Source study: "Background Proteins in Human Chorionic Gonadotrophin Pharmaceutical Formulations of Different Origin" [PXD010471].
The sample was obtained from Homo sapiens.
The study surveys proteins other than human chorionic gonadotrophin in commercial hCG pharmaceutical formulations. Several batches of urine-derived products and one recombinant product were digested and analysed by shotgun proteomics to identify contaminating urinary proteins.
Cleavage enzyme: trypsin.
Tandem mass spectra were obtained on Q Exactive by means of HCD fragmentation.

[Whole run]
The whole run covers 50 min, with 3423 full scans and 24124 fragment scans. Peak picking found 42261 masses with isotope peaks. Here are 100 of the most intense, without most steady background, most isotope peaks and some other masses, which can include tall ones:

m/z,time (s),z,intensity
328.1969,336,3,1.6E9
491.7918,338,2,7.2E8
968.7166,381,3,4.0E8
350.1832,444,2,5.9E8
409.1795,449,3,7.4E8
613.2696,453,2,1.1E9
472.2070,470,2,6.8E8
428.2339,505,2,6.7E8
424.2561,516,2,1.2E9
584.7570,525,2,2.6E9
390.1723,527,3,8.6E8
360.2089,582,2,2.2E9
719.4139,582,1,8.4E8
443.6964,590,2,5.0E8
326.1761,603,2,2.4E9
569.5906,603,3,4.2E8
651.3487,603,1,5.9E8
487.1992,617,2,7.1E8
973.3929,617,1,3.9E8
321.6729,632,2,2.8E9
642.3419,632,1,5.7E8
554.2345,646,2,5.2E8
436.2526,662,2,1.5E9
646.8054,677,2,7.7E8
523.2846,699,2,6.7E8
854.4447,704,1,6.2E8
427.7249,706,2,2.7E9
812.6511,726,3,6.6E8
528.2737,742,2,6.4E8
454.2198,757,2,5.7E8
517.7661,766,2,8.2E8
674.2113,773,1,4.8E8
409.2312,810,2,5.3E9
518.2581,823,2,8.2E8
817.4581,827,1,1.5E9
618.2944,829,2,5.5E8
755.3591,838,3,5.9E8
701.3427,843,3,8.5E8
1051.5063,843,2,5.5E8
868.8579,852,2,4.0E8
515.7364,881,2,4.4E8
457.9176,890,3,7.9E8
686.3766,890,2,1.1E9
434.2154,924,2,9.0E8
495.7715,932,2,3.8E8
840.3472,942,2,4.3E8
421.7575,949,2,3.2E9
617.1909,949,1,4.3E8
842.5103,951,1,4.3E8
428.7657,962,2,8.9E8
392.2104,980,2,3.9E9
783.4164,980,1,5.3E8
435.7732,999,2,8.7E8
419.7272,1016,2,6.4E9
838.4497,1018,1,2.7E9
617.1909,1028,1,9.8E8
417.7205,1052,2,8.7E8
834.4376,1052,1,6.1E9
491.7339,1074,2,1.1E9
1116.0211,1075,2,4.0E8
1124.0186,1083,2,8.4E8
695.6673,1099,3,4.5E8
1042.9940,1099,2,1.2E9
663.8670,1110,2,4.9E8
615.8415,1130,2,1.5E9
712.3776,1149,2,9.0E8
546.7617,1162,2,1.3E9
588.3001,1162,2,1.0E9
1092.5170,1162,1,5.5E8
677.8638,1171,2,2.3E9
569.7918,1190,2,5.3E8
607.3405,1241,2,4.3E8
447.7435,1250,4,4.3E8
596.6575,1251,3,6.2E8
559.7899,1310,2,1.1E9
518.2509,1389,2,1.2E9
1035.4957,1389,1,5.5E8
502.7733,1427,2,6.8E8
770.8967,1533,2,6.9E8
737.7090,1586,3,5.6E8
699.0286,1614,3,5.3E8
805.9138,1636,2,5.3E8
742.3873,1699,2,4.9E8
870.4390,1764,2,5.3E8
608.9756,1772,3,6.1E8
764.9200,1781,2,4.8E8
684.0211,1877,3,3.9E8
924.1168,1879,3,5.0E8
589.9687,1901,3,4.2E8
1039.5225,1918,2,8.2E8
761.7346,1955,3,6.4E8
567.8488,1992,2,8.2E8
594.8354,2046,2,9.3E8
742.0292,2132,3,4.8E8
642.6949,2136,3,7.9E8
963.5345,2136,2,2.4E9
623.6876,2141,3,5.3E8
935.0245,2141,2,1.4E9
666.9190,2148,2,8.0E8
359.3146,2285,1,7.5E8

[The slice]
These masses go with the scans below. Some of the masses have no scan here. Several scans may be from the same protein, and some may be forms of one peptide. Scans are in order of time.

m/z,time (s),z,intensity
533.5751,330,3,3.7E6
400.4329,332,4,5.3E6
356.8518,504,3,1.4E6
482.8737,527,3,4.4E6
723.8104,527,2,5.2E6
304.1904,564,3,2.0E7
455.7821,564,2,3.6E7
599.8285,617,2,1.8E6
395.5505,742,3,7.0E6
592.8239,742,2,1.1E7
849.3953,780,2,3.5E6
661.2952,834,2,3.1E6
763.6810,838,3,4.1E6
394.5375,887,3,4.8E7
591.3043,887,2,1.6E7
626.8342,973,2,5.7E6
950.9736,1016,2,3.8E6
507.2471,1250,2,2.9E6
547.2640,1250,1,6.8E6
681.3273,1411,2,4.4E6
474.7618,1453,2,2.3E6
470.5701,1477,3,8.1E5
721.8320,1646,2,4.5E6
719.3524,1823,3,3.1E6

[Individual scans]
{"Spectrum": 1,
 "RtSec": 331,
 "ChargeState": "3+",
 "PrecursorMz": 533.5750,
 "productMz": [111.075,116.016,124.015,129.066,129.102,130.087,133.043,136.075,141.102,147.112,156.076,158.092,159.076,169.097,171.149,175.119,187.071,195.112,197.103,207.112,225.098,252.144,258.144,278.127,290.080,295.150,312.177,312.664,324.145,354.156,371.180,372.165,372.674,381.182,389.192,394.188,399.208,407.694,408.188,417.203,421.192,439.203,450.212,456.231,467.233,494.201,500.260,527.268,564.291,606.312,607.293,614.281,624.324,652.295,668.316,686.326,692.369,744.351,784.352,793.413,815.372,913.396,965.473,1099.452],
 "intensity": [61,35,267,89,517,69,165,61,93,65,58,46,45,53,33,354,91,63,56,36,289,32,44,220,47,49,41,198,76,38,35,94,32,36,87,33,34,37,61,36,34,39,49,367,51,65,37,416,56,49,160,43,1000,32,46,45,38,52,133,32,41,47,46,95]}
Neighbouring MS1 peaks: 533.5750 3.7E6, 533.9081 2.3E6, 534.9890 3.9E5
Ion assignments: 175.12 -> y1 | 312.18 -> y2 | 399.21 -> y3 | 456.23 -> y4 | 527.27 -> y5 | 624.32 -> y6 | 312.66 -> y6²⁺ | 784.35 -> y7 | 913.40 -> y8 | 1099.45 -> y10 | 614.28 -> y11²⁺ | 225.10 -> b2 | 372.17 -> b3 | 500.26 -> b4 | 686.33 -> b6 | 815.37 -> b7 | 408.19 -> b7²⁺ | 158.09 -> y1-NH3 | 295.15 -> y2-NH3 | 439.20 -> y4-NH3 | 606.31 -> y6-H2O | 607.29 -> y6-NH3 | 354.16 -> b3-H2O | 668.32 -> b6-H2O | 197.10 -> a2 | 129.07 -> internal AG | 141.10 -> internal PA-CO | 159.08 -> internal GE-CO | 169.10 -> internal PA | 187.07 -> internal GE | 290.08 -> internal EC[Carbamidomethyl] | 450.21 -> internal PAGSH | 133.04 -> immonium C(cam)
Leading candidate: HSFKGEEC[Carbamidomethyl]PAGSHR, very high

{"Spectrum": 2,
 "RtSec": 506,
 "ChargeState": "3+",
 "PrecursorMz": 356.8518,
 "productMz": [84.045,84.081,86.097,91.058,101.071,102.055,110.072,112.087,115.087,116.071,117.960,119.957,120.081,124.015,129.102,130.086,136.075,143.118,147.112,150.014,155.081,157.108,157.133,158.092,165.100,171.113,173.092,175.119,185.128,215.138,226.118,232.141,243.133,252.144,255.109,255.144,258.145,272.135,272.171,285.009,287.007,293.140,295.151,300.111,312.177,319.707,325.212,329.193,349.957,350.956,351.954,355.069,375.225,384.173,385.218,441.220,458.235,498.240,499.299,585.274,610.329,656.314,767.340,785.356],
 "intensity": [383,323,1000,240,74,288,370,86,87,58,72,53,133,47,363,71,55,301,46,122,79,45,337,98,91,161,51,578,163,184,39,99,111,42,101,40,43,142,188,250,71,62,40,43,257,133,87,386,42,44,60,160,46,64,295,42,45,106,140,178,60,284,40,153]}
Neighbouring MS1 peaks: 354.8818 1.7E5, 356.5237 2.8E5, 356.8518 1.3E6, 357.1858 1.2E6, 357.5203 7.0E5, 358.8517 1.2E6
Ion assignments: 175.12 -> y1 | 312.18 -> y2 | 441.22 -> y3 | 498.24 -> y4 | 585.27 -> y5 | 293.14 -> y5²⁺ | 656.31 -> y6 | 785.36 -> y7 | 171.11 -> b2 | 157.11 -> y1-H2O | 158.09 -> y1-NH3 | 295.15 -> y2-NH3 | 767.34 -> y7-H2O | 384.17 -> y7-H2O²⁺ | 143.12 -> a2 | 84.05 -> immonium E-H2O | 86.10 -> immonium L/I | 102.06 -> immonium E | 110.07 -> immonium H | 112.09 -> immonium R-NH3
Leading candidate: VALEASGEHR, very high

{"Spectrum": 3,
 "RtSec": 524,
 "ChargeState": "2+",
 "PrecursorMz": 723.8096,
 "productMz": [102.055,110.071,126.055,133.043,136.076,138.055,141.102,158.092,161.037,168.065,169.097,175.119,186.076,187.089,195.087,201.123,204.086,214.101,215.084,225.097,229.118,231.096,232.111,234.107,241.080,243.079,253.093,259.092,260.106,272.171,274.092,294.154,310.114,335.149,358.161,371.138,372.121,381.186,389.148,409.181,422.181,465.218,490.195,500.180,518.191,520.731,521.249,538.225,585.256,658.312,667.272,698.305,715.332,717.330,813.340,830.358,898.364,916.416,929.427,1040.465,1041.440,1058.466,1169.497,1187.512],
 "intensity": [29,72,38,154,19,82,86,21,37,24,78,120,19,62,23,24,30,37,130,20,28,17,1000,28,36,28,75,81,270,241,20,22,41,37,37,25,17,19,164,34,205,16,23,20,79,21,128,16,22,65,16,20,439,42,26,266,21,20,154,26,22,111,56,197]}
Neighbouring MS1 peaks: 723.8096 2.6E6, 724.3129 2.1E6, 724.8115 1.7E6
Ion assignments: 175.12 -> y1 | 335.15 -> y2 | 422.18 -> y3 | 521.25 -> y4 | 658.31 -> y5 | 715.33 -> y6 | 830.36 -> y7 | 929.43 -> y8 | 465.22 -> y8²⁺ | 1058.47 -> y9 | 1187.51 -> y10 | 260.11 -> b2 | 389.15 -> b3 | 518.19 -> b4 | 158.09 -> y1-NH3 | 698.31 -> y6-NH3 | 1040.47 -> y9-H2O | 1041.44 -> y9-NH3 | 520.73 -> y9-H2O²⁺ | 1169.50 -> y10-H2O | 585.26 -> y10-H2O²⁺ | 371.14 -> b3-H2O | 500.18 -> b4-H2O | 133.04 -> a1 | 232.11 -> a2 | 490.20 -> a4 | 195.09 -> internal GH | 201.12 -> internal VE-CO | 229.12 -> internal VE | 231.10 -> internal EE-CO | 241.08 -> internal EE-H2O | 259.09 -> internal EE | 294.15 -> internal GHV | 310.11 -> internal DGH | 358.16 -> internal VEE | 381.19 -> internal GHVS | 409.18 -> internal VDGH | 102.06 -> immonium E | 110.07 -> immonium H
Leading candidate: C[Carbamidomethyl]VEEVDGHVSC[Carbamidomethyl]R, very high

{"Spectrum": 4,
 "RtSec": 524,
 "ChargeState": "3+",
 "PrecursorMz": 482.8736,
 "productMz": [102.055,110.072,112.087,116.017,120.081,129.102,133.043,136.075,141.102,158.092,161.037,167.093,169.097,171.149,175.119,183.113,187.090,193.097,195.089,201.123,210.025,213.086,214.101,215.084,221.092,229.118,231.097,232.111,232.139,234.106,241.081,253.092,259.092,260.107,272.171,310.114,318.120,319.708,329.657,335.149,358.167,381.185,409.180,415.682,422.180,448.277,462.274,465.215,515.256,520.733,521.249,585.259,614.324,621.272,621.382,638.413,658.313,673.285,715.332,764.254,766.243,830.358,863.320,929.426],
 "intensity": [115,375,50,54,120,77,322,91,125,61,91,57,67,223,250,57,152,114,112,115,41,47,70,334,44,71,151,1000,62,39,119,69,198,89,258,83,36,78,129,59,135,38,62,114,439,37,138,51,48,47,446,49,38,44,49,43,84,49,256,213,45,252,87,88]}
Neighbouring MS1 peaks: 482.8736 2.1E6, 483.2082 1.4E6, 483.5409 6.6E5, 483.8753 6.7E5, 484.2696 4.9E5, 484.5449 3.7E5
The same neutral mass as scan 3, in a different charge state and at about the same time. Shared peaks include that scan's y2, y3, y4, y5, y6, y7, y8 and y8²⁺.
Ion assignments: 175.12 -> y1 | 335.15 -> y2 | 422.18 -> y3 | 521.25 -> y4 | 658.31 -> y5 | 329.66 -> y5²⁺ | 715.33 -> y6 | 358.17 -> y6²⁺ | 830.36 -> y7 | 415.68 -> y7²⁺ | 929.43 -> y8 | 465.22 -> y8²⁺ | 260.11 -> b2 | 158.09 -> y1-NH3 | 318.12 -> y2-NH3 | 520.73 -> y9-H2O²⁺ | 585.26 -> y10-H2O²⁺ | 133.04 -> a1 | 232.11 -> a2 | 167.09 -> internal GH-CO | 195.09 -> internal GH | 201.12 -> internal VE-CO | 229.12 -> internal VE | 231.10 -> internal EE-CO | 241.08 -> internal EE-H2O | 259.09 -> internal EE | 310.11 -> internal DGH | 381.19 -> internal GHVS | 409.18 -> internal VDGH | 102.06 -> immonium E | 110.07 -> immonium H | 112.09 -> immonium R-NH3
Leading candidate: C[Carbamidomethyl]VEEVDGHVSC[Carbamidomethyl]R, very high

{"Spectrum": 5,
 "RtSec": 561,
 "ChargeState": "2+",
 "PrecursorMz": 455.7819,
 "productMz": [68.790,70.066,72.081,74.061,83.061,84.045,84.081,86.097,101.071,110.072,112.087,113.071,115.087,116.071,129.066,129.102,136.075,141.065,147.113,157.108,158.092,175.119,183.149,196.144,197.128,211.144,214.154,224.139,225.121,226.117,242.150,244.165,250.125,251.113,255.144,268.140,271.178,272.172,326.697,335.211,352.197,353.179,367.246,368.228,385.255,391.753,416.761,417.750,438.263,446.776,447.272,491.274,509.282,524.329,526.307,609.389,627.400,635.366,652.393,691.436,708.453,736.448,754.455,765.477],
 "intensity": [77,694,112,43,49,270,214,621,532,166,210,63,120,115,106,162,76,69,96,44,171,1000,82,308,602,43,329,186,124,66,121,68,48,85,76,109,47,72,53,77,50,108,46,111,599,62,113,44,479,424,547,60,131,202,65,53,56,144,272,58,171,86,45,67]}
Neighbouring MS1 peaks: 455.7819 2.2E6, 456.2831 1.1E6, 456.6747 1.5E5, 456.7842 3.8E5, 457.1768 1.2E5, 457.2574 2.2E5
Ion assignments: 175.12 -> y1 | 385.26 -> y3 | 271.18 -> y4²⁺ | 335.21 -> y5²⁺ | 391.75 -> y6²⁺ | 242.15 -> b2 | 526.31 -> b4 | 736.45 -> b6 | 157.11 -> y1-H2O | 158.09 -> y1-NH3 | 367.25 -> y3-H2O | 368.23 -> y3-NH3 | 524.33 -> y4-NH3 | 652.39 -> y5-NH3 | 326.70 -> y5-NH3²⁺ | 765.48 -> y6-NH3 | 224.14 -> b2-H2O | 225.12 -> b2-NH3 | 352.20 -> b3-H2O | 353.18 -> b3-NH3 | 509.28 -> b4-NH3 | 255.14 -> b4-NH3²⁺ | 101.07 -> a1 | 214.15 -> a2 | 708.45 -> a6 | 446.78 -> prec-H2O²⁺ | 447.27 -> prec-NH3²⁺ | 183.15 -> internal PL-CO | 211.14 -> internal PL | 70.07 -> immonium P | 84.05 -> immonium Q-NH3 | 86.10 -> immonium L/I | 112.09 -> immonium R-NH3
Leading candidate: QLQRPLR, very high

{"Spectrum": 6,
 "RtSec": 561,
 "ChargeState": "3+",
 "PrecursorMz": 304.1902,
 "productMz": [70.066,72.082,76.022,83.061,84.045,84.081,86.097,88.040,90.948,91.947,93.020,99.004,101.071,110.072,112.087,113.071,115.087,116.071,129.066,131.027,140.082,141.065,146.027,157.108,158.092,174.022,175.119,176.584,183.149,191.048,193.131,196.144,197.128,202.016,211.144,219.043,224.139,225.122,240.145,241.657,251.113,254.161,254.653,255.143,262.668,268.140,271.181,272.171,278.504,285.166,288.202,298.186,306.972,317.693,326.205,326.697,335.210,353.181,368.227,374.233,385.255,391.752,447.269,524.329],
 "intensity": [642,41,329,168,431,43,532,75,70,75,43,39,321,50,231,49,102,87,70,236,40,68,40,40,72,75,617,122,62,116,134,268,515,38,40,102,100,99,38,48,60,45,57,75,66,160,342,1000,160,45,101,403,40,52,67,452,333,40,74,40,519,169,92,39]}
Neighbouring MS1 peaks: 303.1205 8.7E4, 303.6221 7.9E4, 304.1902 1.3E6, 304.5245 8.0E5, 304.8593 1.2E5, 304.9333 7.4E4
The same neutral mass as scan 5, at another charge and at about the same time. Shared peaks include that scan's y1, y3, y4²⁺, y5²⁺ and y6²⁺.
Ion assignments: 175.12 -> y1 | 288.20 -> y2 | 385.26 -> y3 | 193.13 -> y3²⁺ | 271.18 -> y4²⁺ | 335.21 -> y5²⁺ | 391.75 -> y6²⁺ | 157.11 -> y1-H2O | 158.09 -> y1-NH3 | 368.23 -> y3-NH3 | 524.33 -> y4-NH3 | 262.67 -> y4-NH3²⁺ | 326.70 -> y5-NH3²⁺ | 224.14 -> b2-H2O | 225.12 -> b2-NH3 | 353.18 -> b3-NH3 | 254.65 -> b4-H2O²⁺ | 255.14 -> b4-NH3²⁺ | 101.07 -> a1 | 298.19 -> prec-H2O³⁺ | 183.15 -> internal PL-CO | 211.14 -> internal PL | 254.16 -> internal RP | 285.17 -> internal QR | 70.07 -> immonium P | 84.05 -> immonium Q-NH3 | 86.10 -> immonium L/I | 112.09 -> immonium R-NH3
Leading candidate: QLQRPLR, very high

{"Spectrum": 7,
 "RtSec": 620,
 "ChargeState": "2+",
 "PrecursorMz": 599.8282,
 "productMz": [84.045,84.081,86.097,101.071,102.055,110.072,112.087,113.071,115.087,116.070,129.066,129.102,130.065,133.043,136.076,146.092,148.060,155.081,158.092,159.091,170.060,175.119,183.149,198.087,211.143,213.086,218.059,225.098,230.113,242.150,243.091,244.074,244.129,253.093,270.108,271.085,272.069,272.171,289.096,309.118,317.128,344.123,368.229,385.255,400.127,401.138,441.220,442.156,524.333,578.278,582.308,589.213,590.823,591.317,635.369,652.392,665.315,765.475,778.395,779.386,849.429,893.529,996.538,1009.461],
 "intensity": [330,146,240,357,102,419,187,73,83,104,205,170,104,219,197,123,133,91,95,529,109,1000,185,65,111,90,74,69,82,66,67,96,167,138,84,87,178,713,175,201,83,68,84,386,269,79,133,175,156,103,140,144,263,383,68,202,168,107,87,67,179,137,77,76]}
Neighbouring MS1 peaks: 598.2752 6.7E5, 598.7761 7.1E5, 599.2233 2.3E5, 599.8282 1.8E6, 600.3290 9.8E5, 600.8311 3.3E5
Ion assignments: 175.12 -> y1 | 385.26 -> y3 | 289.10 -> b2 | 158.09 -> y1-NH3 | 368.23 -> y3-NH3 | 524.33 -> y4-NH3 | 652.39 -> y5-NH3 | 765.48 -> y6-NH3 | 893.53 -> y7-NH3 | 271.09 -> b2-H2O | 272.07 -> b2-NH3 | 400.13 -> b3-NH3 | 101.07 -> a1 | 590.82 -> prec-H2O²⁺ | 591.32 -> prec-NH3²⁺ | 84.05 -> immonium Q-NH3 | 86.10 -> immonium L/I | 112.09 -> immonium R-NH3 | 133.04 -> immonium C(cam)
Leading candidate: QC[Carbamidomethyl]QLQRPLR, high
Probable co-eluting peptide: WC[Carbamidomethyl]ALSHHER, charge 2, m/z 598.28; its peaks: 441.22 -> y3 | 578.28 -> y4 | 665.32 -> y5 | 778.40 -> y6 | 849.43 -> y7 | 1009.46 -> y8

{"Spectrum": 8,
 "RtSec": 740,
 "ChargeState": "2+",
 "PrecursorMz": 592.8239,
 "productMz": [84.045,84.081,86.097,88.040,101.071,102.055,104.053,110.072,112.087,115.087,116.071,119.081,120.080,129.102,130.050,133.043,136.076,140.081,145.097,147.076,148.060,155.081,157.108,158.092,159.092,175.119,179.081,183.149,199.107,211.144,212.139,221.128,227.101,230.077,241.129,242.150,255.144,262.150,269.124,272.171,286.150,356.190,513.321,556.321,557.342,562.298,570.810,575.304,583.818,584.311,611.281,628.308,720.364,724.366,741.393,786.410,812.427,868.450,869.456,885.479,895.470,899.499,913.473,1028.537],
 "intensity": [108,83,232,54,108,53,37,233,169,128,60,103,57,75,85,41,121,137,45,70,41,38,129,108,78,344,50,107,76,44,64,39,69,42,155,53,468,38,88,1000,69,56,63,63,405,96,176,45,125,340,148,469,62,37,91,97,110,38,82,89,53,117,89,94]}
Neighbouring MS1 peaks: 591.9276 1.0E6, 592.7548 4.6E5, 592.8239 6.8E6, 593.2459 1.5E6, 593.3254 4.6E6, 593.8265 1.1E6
Ion assignments: 175.12 -> y1 | 272.17 -> y2 | 557.34 -> y5 | 786.41 -> y8 | 899.50 -> y9 | 1028.54 -> y10 | 286.15 -> b2 | 628.31 -> b6 | 741.39 -> b7 | 812.43 -> b8 | 913.47 -> b9 | 157.11 -> y1-H2O | 158.09 -> y1-NH3 | 255.14 -> y2-NH3 | 356.19 -> y3-NH3 | 269.12 -> b2-NH3 | 611.28 -> b6-NH3 | 724.37 -> b7-NH3 | 895.47 -> b9-H2O | 885.48 -> a9 | 583.82 -> prec-H2O²⁺ | 584.31 -> prec-NH3²⁺ | 199.11 -> internal TP | 230.08 -> internal GGD | 84.05 -> immonium E-H2O | 86.10 -> immonium L/I | 88.04 -> immonium D | 102.06 -> immonium E | 112.09 -> immonium R-NH3
Leading candidate: RELGGDLATPR, very high

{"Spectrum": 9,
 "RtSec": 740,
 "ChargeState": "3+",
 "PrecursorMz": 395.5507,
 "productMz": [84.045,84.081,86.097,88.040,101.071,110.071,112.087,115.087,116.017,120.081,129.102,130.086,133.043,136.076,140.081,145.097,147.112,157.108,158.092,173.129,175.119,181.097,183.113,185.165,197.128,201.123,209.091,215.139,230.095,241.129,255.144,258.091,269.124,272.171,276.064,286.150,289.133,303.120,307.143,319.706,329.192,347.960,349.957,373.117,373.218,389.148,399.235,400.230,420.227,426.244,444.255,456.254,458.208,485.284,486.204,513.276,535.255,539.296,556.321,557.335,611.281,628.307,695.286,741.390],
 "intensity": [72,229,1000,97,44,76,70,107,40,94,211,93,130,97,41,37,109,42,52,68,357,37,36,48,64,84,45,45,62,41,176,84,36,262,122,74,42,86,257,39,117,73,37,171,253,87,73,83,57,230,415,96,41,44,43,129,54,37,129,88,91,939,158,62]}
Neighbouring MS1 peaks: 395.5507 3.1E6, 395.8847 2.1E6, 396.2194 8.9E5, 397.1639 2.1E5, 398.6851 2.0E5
Same neutral mass as scan 8, in a different charge state and at about the same time. Shared peaks include scan 8's b2, b6, b7, y1, y2 and y5.
Ion assignments: 175.12 -> y1 | 272.17 -> y2 | 373.22 -> y3 | 444.26 -> y4 | 557.34 -> y5 | 286.15 -> b2 | 399.24 -> b3 | 456.25 -> b4 | 513.28 -> b5 | 628.31 -> b6 | 741.39 -> b7 | 157.11 -> y1-H2O | 158.09 -> y1-NH3 | 255.14 -> y2-NH3 | 426.24 -> y4-H2O | 269.12 -> b2-NH3 | 611.28 -> b6-NH3 | 485.28 -> a5 | 84.05 -> immonium E-H2O | 86.10 -> immonium L/I | 88.04 -> immonium D | 112.09 -> immonium R-NH3
Leading candidate: RELGGDLATPR, very high

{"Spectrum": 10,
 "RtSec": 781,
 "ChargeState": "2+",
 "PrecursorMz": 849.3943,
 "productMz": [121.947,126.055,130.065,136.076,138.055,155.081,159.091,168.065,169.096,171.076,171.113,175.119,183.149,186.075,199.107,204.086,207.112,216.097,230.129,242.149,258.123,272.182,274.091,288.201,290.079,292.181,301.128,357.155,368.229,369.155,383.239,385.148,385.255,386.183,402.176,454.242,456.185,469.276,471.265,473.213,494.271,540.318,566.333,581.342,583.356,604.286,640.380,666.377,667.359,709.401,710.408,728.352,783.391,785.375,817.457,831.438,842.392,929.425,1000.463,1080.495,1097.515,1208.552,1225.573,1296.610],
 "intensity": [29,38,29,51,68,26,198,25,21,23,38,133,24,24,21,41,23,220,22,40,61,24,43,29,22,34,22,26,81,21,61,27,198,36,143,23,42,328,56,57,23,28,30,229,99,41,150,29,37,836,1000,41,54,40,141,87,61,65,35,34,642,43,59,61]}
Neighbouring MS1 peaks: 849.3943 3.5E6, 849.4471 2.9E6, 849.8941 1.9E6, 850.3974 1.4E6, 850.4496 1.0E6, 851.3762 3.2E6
Ion assignments: 175.12 -> y1 | 471.27 -> y4 | 728.35 -> y6 | 785.38 -> y7 | 842.39 -> y8 | 929.43 -> y9 | 1000.46 -> y10 | 1097.52 -> y11 | 1225.57 -> y12 | 1296.61 -> y13 | 216.10 -> b2 | 402.18 -> b3 | 473.21 -> b4 | 454.24 -> y4-NH3 | 1080.50 -> y11-NH3 | 1208.55 -> y12-NH3 | 604.29 -> y12-H2O²⁺ | 385.15 -> b3-NH3 | 456.19 -> b4-NH3 | 386.18 -> internal WAQ | 159.09 -> immonium W
Leading candidate: TNWAQPASGGPC[Carbamidomethyl]PAQR, very high

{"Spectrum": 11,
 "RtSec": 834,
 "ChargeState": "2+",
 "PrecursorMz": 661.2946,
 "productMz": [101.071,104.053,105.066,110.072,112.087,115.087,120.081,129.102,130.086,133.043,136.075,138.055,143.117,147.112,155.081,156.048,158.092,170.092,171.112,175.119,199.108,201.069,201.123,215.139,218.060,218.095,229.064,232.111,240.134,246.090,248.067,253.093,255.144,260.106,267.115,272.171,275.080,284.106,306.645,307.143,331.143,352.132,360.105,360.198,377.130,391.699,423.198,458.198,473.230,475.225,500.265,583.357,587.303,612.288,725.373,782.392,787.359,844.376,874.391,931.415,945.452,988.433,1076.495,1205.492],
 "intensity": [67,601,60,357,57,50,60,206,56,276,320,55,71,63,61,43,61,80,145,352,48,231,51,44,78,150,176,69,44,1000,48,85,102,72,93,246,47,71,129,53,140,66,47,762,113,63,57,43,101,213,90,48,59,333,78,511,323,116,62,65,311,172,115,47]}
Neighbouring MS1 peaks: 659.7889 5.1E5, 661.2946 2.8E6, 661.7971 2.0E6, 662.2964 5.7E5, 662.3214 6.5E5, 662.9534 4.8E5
Ion assignments: 175.12 -> y1 | 360.20 -> y3 | 475.23 -> y4 | 612.29 -> y5 | 306.65 -> y5²⁺ | 725.37 -> y6 | 782.39 -> y7 | 391.70 -> y7²⁺ | 945.45 -> y8 | 473.23 -> y8²⁺ | 1076.50 -> y9 | 246.09 -> b2 | 377.13 -> b3 | 158.09 -> y1-NH3 | 458.20 -> y4-NH3 | 229.06 -> b2-NH3 | 360.11 -> b3-NH3 | 218.10 -> a2 | 143.12 -> internal GL-CO | 171.11 -> internal GL | 253.09 -> internal HD | 352.13 -> internal MYG | 423.20 -> internal GLHD | 101.07 -> immonium Q | 104.05 -> immonium M | 110.07 -> immonium H | 112.09 -> immonium R-NH3 | 136.08 -> immonium Y
Leading candidate: MNMYGLHDGQR, very high

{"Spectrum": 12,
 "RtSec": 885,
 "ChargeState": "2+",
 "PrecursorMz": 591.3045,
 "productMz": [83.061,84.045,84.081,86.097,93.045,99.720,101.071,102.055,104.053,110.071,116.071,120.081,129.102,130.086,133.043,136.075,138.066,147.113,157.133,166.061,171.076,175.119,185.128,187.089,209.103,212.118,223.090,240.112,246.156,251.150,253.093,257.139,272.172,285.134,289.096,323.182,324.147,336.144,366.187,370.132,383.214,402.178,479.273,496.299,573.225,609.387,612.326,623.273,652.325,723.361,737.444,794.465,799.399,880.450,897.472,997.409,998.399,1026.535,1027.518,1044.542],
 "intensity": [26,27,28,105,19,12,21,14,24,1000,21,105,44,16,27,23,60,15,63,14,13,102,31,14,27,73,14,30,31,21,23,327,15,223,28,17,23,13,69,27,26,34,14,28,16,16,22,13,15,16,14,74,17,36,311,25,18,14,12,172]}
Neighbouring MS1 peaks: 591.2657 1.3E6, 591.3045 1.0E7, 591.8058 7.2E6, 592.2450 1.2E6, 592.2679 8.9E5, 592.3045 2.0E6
Ion assignments: 175.12 -> y1 | 246.16 -> y2 | 383.21 -> y3 | 496.30 -> y4 | 609.39 -> y5 | 737.44 -> y7 | 794.47 -> y8 | 897.47 -> y9 | 1044.54 -> y10 | 285.13 -> b2 | 573.23 -> b6 | 799.40 -> b8 | 366.19 -> y3-NH3 | 479.27 -> y4-NH3 | 880.45 -> y9-NH3 | 1027.52 -> y10-NH3 | 370.13 -> b3-H2O | 257.14 -> a2 | 157.13 -> internal AL-CO | 185.13 -> internal AL | 209.10 -> internal HA | 251.15 -> internal IH | 289.10 -> internal CGGA | 86.10 -> immonium L/I | 110.07 -> immonium H | 120.08 -> immonium F
Leading candidate: HFCGGALIHAR, very high

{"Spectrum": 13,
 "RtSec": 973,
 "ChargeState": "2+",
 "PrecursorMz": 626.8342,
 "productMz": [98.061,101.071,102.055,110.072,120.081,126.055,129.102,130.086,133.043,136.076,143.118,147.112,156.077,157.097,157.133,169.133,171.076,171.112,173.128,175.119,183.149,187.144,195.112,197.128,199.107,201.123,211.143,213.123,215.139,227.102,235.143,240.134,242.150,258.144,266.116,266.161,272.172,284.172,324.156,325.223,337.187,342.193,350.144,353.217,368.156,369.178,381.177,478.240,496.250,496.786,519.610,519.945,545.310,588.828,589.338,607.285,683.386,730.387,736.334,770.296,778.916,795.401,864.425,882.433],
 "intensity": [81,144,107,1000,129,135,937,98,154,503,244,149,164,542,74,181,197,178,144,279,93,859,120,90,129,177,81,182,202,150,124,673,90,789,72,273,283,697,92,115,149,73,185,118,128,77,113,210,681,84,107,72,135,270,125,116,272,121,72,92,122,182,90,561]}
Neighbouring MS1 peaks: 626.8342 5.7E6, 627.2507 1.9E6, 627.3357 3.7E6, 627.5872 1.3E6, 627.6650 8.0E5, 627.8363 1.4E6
Ion assignments: 147.11 -> y1 | 284.17 -> y2 | 496.25 -> y4 | 795.40 -> y7 | 882.43 -> y8 | 157.10 -> b2 | 258.14 -> b3 | 130.09 -> y1-NH3 | 266.16 -> y2-H2O | 478.24 -> y4-H2O | 607.29 -> y5-H2O | 864.43 -> y8-H2O | 240.13 -> b3-H2O | 353.22 -> b4-H2O | 129.10 -> a2 | 143.12 -> internal GL-CO | 171.11 -> internal GL | 173.13 -> internal VT-CO | 187.14 -> internal TI-CO | 197.13 -> internal TI-H2O | 199.11 -> internal EP-CO | 201.12 -> internal VT | 215.14 -> internal TI | 227.10 -> internal EP | 350.14 -> internal PDH | 102.06 -> immonium E | 110.07 -> immonium H
Leading candidate: GVTISGLEPDHK, very high

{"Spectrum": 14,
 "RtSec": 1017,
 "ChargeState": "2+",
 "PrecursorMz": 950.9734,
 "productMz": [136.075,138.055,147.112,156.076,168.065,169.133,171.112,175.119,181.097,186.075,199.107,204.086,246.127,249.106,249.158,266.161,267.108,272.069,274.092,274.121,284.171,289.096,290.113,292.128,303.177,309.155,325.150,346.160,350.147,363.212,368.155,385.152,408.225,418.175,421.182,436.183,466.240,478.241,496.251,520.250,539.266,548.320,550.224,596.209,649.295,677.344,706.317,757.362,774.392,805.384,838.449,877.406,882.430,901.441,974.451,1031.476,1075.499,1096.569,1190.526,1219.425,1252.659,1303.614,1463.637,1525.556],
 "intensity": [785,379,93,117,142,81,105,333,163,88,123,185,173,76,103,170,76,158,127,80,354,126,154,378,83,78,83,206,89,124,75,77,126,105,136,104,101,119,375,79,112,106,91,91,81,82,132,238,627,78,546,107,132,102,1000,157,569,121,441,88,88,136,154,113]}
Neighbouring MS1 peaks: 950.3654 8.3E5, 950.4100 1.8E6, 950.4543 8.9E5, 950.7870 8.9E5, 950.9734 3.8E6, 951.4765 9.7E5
Against scan 13, the neutral mass is about 648.28 Da heavier. Shared peaks include that scan's y1, y2, y4 and y8. Moved by the same mass: scan 13's b2 to 805.38 (b8 here).
Ion assignments: 147.11 -> y1 | 284.17 -> y2 | 496.25 -> y4 | 882.43 -> y8 | 1096.57 -> y10 | 1252.66 -> y12 | 901.44 -> y17²⁺ | 520.25 -> b5 | 649.30 -> b6 | 706.32 -> b7 | 805.38 -> b8 | 266.16 -> y2-H2O | 478.24 -> y4-H2O | 169.13 -> a2
Leading candidate: VPGHEEGVTISGLEPDHK, very high

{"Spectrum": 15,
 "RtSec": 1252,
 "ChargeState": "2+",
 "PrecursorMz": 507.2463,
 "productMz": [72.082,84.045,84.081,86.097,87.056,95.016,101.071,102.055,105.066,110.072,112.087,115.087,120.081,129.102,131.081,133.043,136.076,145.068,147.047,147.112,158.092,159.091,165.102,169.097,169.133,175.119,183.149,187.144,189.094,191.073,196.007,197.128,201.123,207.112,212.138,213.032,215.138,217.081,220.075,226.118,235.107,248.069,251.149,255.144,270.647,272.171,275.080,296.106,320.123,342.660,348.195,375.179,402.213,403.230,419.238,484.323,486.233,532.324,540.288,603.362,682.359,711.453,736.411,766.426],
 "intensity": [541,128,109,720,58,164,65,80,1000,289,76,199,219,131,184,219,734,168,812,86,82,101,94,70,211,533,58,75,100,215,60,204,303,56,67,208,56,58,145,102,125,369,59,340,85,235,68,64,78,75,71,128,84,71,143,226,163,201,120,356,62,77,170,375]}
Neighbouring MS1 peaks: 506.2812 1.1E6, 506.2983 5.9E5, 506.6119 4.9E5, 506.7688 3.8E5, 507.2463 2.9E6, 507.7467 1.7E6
Ion assignments: 175.12 -> y1 | 272.17 -> y2 | 419.24 -> y3 | 532.32 -> y4 | 603.36 -> y5 | 766.43 -> y6 | 248.07 -> b2 | 158.09 -> y1-NH3 | 255.14 -> y2-NH3 | 402.21 -> y3-NH3 | 220.08 -> a2 | 86.10 -> immonium L/I | 112.09 -> immonium R-NH3 | 120.08 -> immonium F | 133.04 -> immonium C(cam) | 136.08 -> immonium Y
Leading candidate: SC[Carbamidomethyl]YALFPR, very high

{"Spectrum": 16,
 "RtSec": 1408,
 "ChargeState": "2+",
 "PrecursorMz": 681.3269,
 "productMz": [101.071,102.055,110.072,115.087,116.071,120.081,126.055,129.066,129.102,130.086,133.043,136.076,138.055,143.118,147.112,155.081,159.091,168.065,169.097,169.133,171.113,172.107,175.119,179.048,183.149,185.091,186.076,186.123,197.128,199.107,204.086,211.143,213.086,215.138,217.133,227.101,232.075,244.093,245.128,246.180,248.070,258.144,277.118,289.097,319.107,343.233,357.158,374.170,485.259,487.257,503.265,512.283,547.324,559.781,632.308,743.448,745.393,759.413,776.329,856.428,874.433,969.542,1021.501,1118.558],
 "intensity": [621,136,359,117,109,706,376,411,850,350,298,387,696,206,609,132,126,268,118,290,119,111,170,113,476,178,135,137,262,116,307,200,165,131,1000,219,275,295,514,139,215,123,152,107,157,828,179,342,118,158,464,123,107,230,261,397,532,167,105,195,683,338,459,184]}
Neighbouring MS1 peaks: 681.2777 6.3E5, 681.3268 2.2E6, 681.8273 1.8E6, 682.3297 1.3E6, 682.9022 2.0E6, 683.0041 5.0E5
Ion assignments: 147.11 -> y1 | 246.18 -> y2 | 343.23 -> y3 | 503.27 -> y4 | 632.31 -> y5 | 745.39 -> y6 | 874.43 -> y7 | 1021.50 -> y8 | 1118.56 -> y9 | 559.78 -> y9²⁺ | 129.07 -> b2 | 244.09 -> b3 | 129.10 -> y1-H2O | 130.09 -> y1-NH3 | 856.43 -> y7-H2O | 101.07 -> a2 | 357.16 -> internal C[Carbamidomethyl]PV | 374.17 -> internal PFE | 487.26 -> internal PFEL | 776.33 -> internal PFELEC[Carbamidomethyl] | 102.06 -> immonium E | 120.08 -> immonium F | 133.04 -> immonium C(cam)
Leading candidate: AGDPFELEC[Carbamidomethyl]PVK, very high

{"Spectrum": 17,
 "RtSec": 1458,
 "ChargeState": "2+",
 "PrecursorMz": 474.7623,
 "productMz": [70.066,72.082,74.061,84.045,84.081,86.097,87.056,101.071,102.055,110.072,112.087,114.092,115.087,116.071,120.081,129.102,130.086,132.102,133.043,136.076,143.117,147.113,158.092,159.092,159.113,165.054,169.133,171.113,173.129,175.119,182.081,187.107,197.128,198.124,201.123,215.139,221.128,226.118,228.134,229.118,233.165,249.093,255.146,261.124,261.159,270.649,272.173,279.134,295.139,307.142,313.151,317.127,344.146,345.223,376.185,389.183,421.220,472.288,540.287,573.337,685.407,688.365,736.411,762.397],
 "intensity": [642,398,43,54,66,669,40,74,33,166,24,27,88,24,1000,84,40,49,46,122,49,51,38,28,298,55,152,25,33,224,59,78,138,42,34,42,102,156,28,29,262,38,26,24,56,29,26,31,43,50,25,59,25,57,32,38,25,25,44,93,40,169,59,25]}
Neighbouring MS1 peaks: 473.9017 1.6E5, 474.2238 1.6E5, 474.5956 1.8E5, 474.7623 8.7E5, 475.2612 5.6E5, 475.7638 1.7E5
Ion assignments: -
Leading candidate: no confident match

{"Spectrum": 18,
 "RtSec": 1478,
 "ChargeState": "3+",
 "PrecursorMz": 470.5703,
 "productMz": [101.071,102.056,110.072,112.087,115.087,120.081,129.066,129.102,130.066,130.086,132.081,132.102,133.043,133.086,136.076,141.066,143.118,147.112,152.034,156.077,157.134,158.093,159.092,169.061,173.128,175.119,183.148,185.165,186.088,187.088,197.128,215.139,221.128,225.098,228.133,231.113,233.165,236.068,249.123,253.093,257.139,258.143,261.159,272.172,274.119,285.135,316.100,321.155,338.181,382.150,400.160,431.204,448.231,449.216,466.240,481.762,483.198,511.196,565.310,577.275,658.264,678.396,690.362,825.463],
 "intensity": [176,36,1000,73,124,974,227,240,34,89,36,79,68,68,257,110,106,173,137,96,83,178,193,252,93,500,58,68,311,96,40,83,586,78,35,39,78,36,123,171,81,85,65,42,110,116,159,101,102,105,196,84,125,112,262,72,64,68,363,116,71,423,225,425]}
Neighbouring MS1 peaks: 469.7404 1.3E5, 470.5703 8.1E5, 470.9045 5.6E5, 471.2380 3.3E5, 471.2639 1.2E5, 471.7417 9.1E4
Ion assignments: 175.12 -> y1 | 338.18 -> y2 | 466.24 -> y3 | 565.31 -> y4 | 678.40 -> y5 | 825.46 -> y6 | 481.76 -> y7²⁺ | 186.09 -> b2 | 321.16 -> y2-NH3 | 448.23 -> y3-H2O | 449.22 -> y3-NH3 | 169.06 -> b2-NH3 | 158.09 -> a2 | 225.10 -> internal DH-CO | 228.13 -> internal VQ | 233.17 -> internal FL-CO | 253.09 -> internal DH | 257.14 -> internal HF-CO | 261.16 -> internal FL | 285.14 -> internal HF | 400.16 -> internal FDH | 101.07 -> immonium Q | 110.07 -> immonium H | 112.09 -> immonium R-NH3 | 120.08 -> immonium F | 136.08 -> immonium Y
Leading candidate: GQFDHFLVQYR, very high

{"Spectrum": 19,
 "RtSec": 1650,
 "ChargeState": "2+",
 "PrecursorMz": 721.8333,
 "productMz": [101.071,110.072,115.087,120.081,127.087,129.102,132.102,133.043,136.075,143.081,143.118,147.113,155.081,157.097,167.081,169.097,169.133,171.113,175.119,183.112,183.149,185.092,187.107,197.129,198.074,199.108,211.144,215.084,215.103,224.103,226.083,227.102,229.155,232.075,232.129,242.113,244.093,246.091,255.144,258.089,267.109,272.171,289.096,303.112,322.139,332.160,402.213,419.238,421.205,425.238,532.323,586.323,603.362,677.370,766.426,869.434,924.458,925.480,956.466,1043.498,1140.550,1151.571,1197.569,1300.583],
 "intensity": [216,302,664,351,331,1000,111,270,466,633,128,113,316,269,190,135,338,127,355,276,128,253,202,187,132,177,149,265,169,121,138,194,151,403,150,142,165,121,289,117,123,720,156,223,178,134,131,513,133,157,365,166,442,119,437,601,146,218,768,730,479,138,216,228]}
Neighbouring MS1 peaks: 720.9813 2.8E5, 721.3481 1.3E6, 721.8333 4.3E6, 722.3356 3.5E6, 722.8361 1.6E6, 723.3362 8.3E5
Against scan 15, this peptide measures about 429.17 Da heavier. Recurring here: that scan's y1, y2, y3, y4, y5 and y6.
Ion assignments: 175.12 -> y1 | 272.17 -> y2 | 419.24 -> y3 | 532.32 -> y4 | 603.36 -> y5 | 766.43 -> y6 | 869.43 -> y7 | 956.47 -> y8 | 1043.50 -> y9 | 1140.55 -> y10 | 1197.57 -> y11 | 1300.58 -> y12 | 143.08 -> b2 | 246.09 -> b3 | 303.11 -> b4 | 255.14 -> y2-NH3 | 402.21 -> y3-NH3 | 115.09 -> a2 | 127.09 -> internal GP-CO | 155.08 -> internal GP | 157.10 -> internal PS-CO | 167.08 -> internal PS-H2O | 185.09 -> internal PS | 224.10 -> internal GPS-H2O | 232.08 -> internal ACG | 242.11 -> internal GPS | 258.09 -> internal CGP | 120.08 -> immonium F | 136.08 -> immonium Y
Leading candidate: AACGPSSCYALFPR, very high

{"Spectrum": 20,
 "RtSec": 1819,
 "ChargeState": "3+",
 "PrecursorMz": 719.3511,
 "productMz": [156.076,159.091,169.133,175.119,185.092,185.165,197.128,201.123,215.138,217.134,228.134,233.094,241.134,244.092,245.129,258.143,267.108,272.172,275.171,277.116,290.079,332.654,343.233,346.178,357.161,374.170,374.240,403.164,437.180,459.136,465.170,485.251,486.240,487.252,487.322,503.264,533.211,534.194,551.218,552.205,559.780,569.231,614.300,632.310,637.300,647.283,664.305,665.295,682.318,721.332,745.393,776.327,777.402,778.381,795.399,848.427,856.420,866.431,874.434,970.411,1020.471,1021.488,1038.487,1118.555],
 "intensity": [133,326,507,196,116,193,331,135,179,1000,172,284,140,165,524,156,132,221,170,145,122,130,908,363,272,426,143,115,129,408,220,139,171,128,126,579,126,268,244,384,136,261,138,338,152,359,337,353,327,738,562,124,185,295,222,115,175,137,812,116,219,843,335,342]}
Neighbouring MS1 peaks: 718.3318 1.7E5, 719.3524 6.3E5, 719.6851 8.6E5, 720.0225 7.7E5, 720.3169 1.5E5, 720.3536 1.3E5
Relative to scan 16, this peptide measures about 794.39 Da heavier. The peaks in common include scan 16's y3, y4, y5, y6, y7, y9 and y9²⁺. Moved by the same mass: that scan's b3 to 1038.49 (b10 here).
Ion assignments: 343.23 -> y3 | 503.26 -> y4 | 632.31 -> y5 | 745.39 -> y6 | 874.43 -> y7 | 1118.56 -> y9 | 559.78 -> y9²⁺ | 569.23 -> b5 | 682.32 -> b6 | 795.40 -> b7 | 866.43 -> b8 | 1038.49 -> b10 | 485.25 -> y4-H2O | 486.24 -> y4-NH3 | 614.30 -> y5-H2O | 856.42 -> y7-H2O | 637.30 -> y11-NH3²⁺ | 465.17 -> b4-NH3 | 551.22 -> b5-H2O | 552.21 -> b5-NH3 | 664.31 -> b6-H2O | 665.30 -> b6-NH3 | 332.65 -> b6-H2O²⁺ | 778.38 -> b7-NH3 | 848.43 -> b8-H2O | 1020.47 -> b10-H2O | 169.13 -> internal PV-CO | 197.13 -> internal PV | 201.12 -> internal SI | 217.13 -> internal PF-CO | 244.09 -> internal AGD | 245.13 -> internal PF | 267.11 -> internal EH | 277.12 -> internal FE | 290.08 -> internal EC[Carbamidomethyl] | 357.16 -> internal C[Carbamidomethyl]PV | 374.17 -> internal PFE | 403.16 -> internal LEC[Carbamidomethyl] | 487.25 -> internal PFEL | 776.33 -> internal PFELEC[Carbamidomethyl]
Leading candidate: QSEHSILAGDPFELEC[Carbamidomethyl]PVK, very high

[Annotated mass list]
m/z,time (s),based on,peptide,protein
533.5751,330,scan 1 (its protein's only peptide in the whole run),HSFKGEEC[Carbamidomethyl]PAGSHR,TNFRSF10C (rests on one peptide)
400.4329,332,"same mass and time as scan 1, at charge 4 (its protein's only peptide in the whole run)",HSFKGEEC[Carbamidomethyl]PAGSHR,TNFRSF10C (rests on one peptide)
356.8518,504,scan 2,VALEASGEHR,CD248
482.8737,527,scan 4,C[Carbamidomethyl]VEEVDGHVSC[Carbamidomethyl]R,CD248
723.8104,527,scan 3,C[Carbamidomethyl]VEEVDGHVSC[Carbamidomethyl]R,CD248
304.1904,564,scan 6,QLQRPLR,CD248
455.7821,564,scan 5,QLQRPLR,CD248
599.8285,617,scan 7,QC[Carbamidomethyl]QLQRPLR,CD248
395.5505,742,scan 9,RELGGDLATPR,CD248
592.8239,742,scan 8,RELGGDLATPR,CD248
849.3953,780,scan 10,TNWAQPASGGPC[Carbamidomethyl]PAQR,CD248
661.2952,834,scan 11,MNMYGLHDGQR,TNXB
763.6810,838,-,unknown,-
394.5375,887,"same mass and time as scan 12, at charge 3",HFCGGALIHAR,AZU1
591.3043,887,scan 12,HFCGGALIHAR,AZU1
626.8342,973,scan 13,GVTISGLEPDHK,TNXB
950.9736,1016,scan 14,VPGHEEGVTISGLEPDHK,TNXB
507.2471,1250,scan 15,SC[Carbamidomethyl]YALFPR,CD248
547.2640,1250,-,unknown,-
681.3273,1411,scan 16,AGDPFELEC[Carbamidomethyl]PVK,BTLA
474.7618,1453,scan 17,unknown,-
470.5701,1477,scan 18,GQFDHFLVQYR,TNXB
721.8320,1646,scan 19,AACGPSSCYALFPR,CD248
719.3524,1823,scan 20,QSEHSILAGDPFELEC[Carbamidomethyl]PVK,BTLA

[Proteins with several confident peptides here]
- Scans 2, 3, 4, 5, 6, 7, 8, 9, 10, 15 and 19: 8 peptides of Endosialin (CD248, Q9HCU0). These scans cover residues 27-40, 52-62, 93-101, 115-130, 132-141 and 246-257 of its 757 residues.
- Scans 11, 13, 14 and 18: 4 peptides of Tenascin-X (TNXB, P22105). These scans cover residues 1540-1550, 2012-2022 and 2033-2050 of its 4244 residues.
- Scans 16 and 20: 2 peptides of B- and T-lymphocyte attenuator (BTLA, Q7Z6A9). These scans cover residues 43-61 of its 289 residues.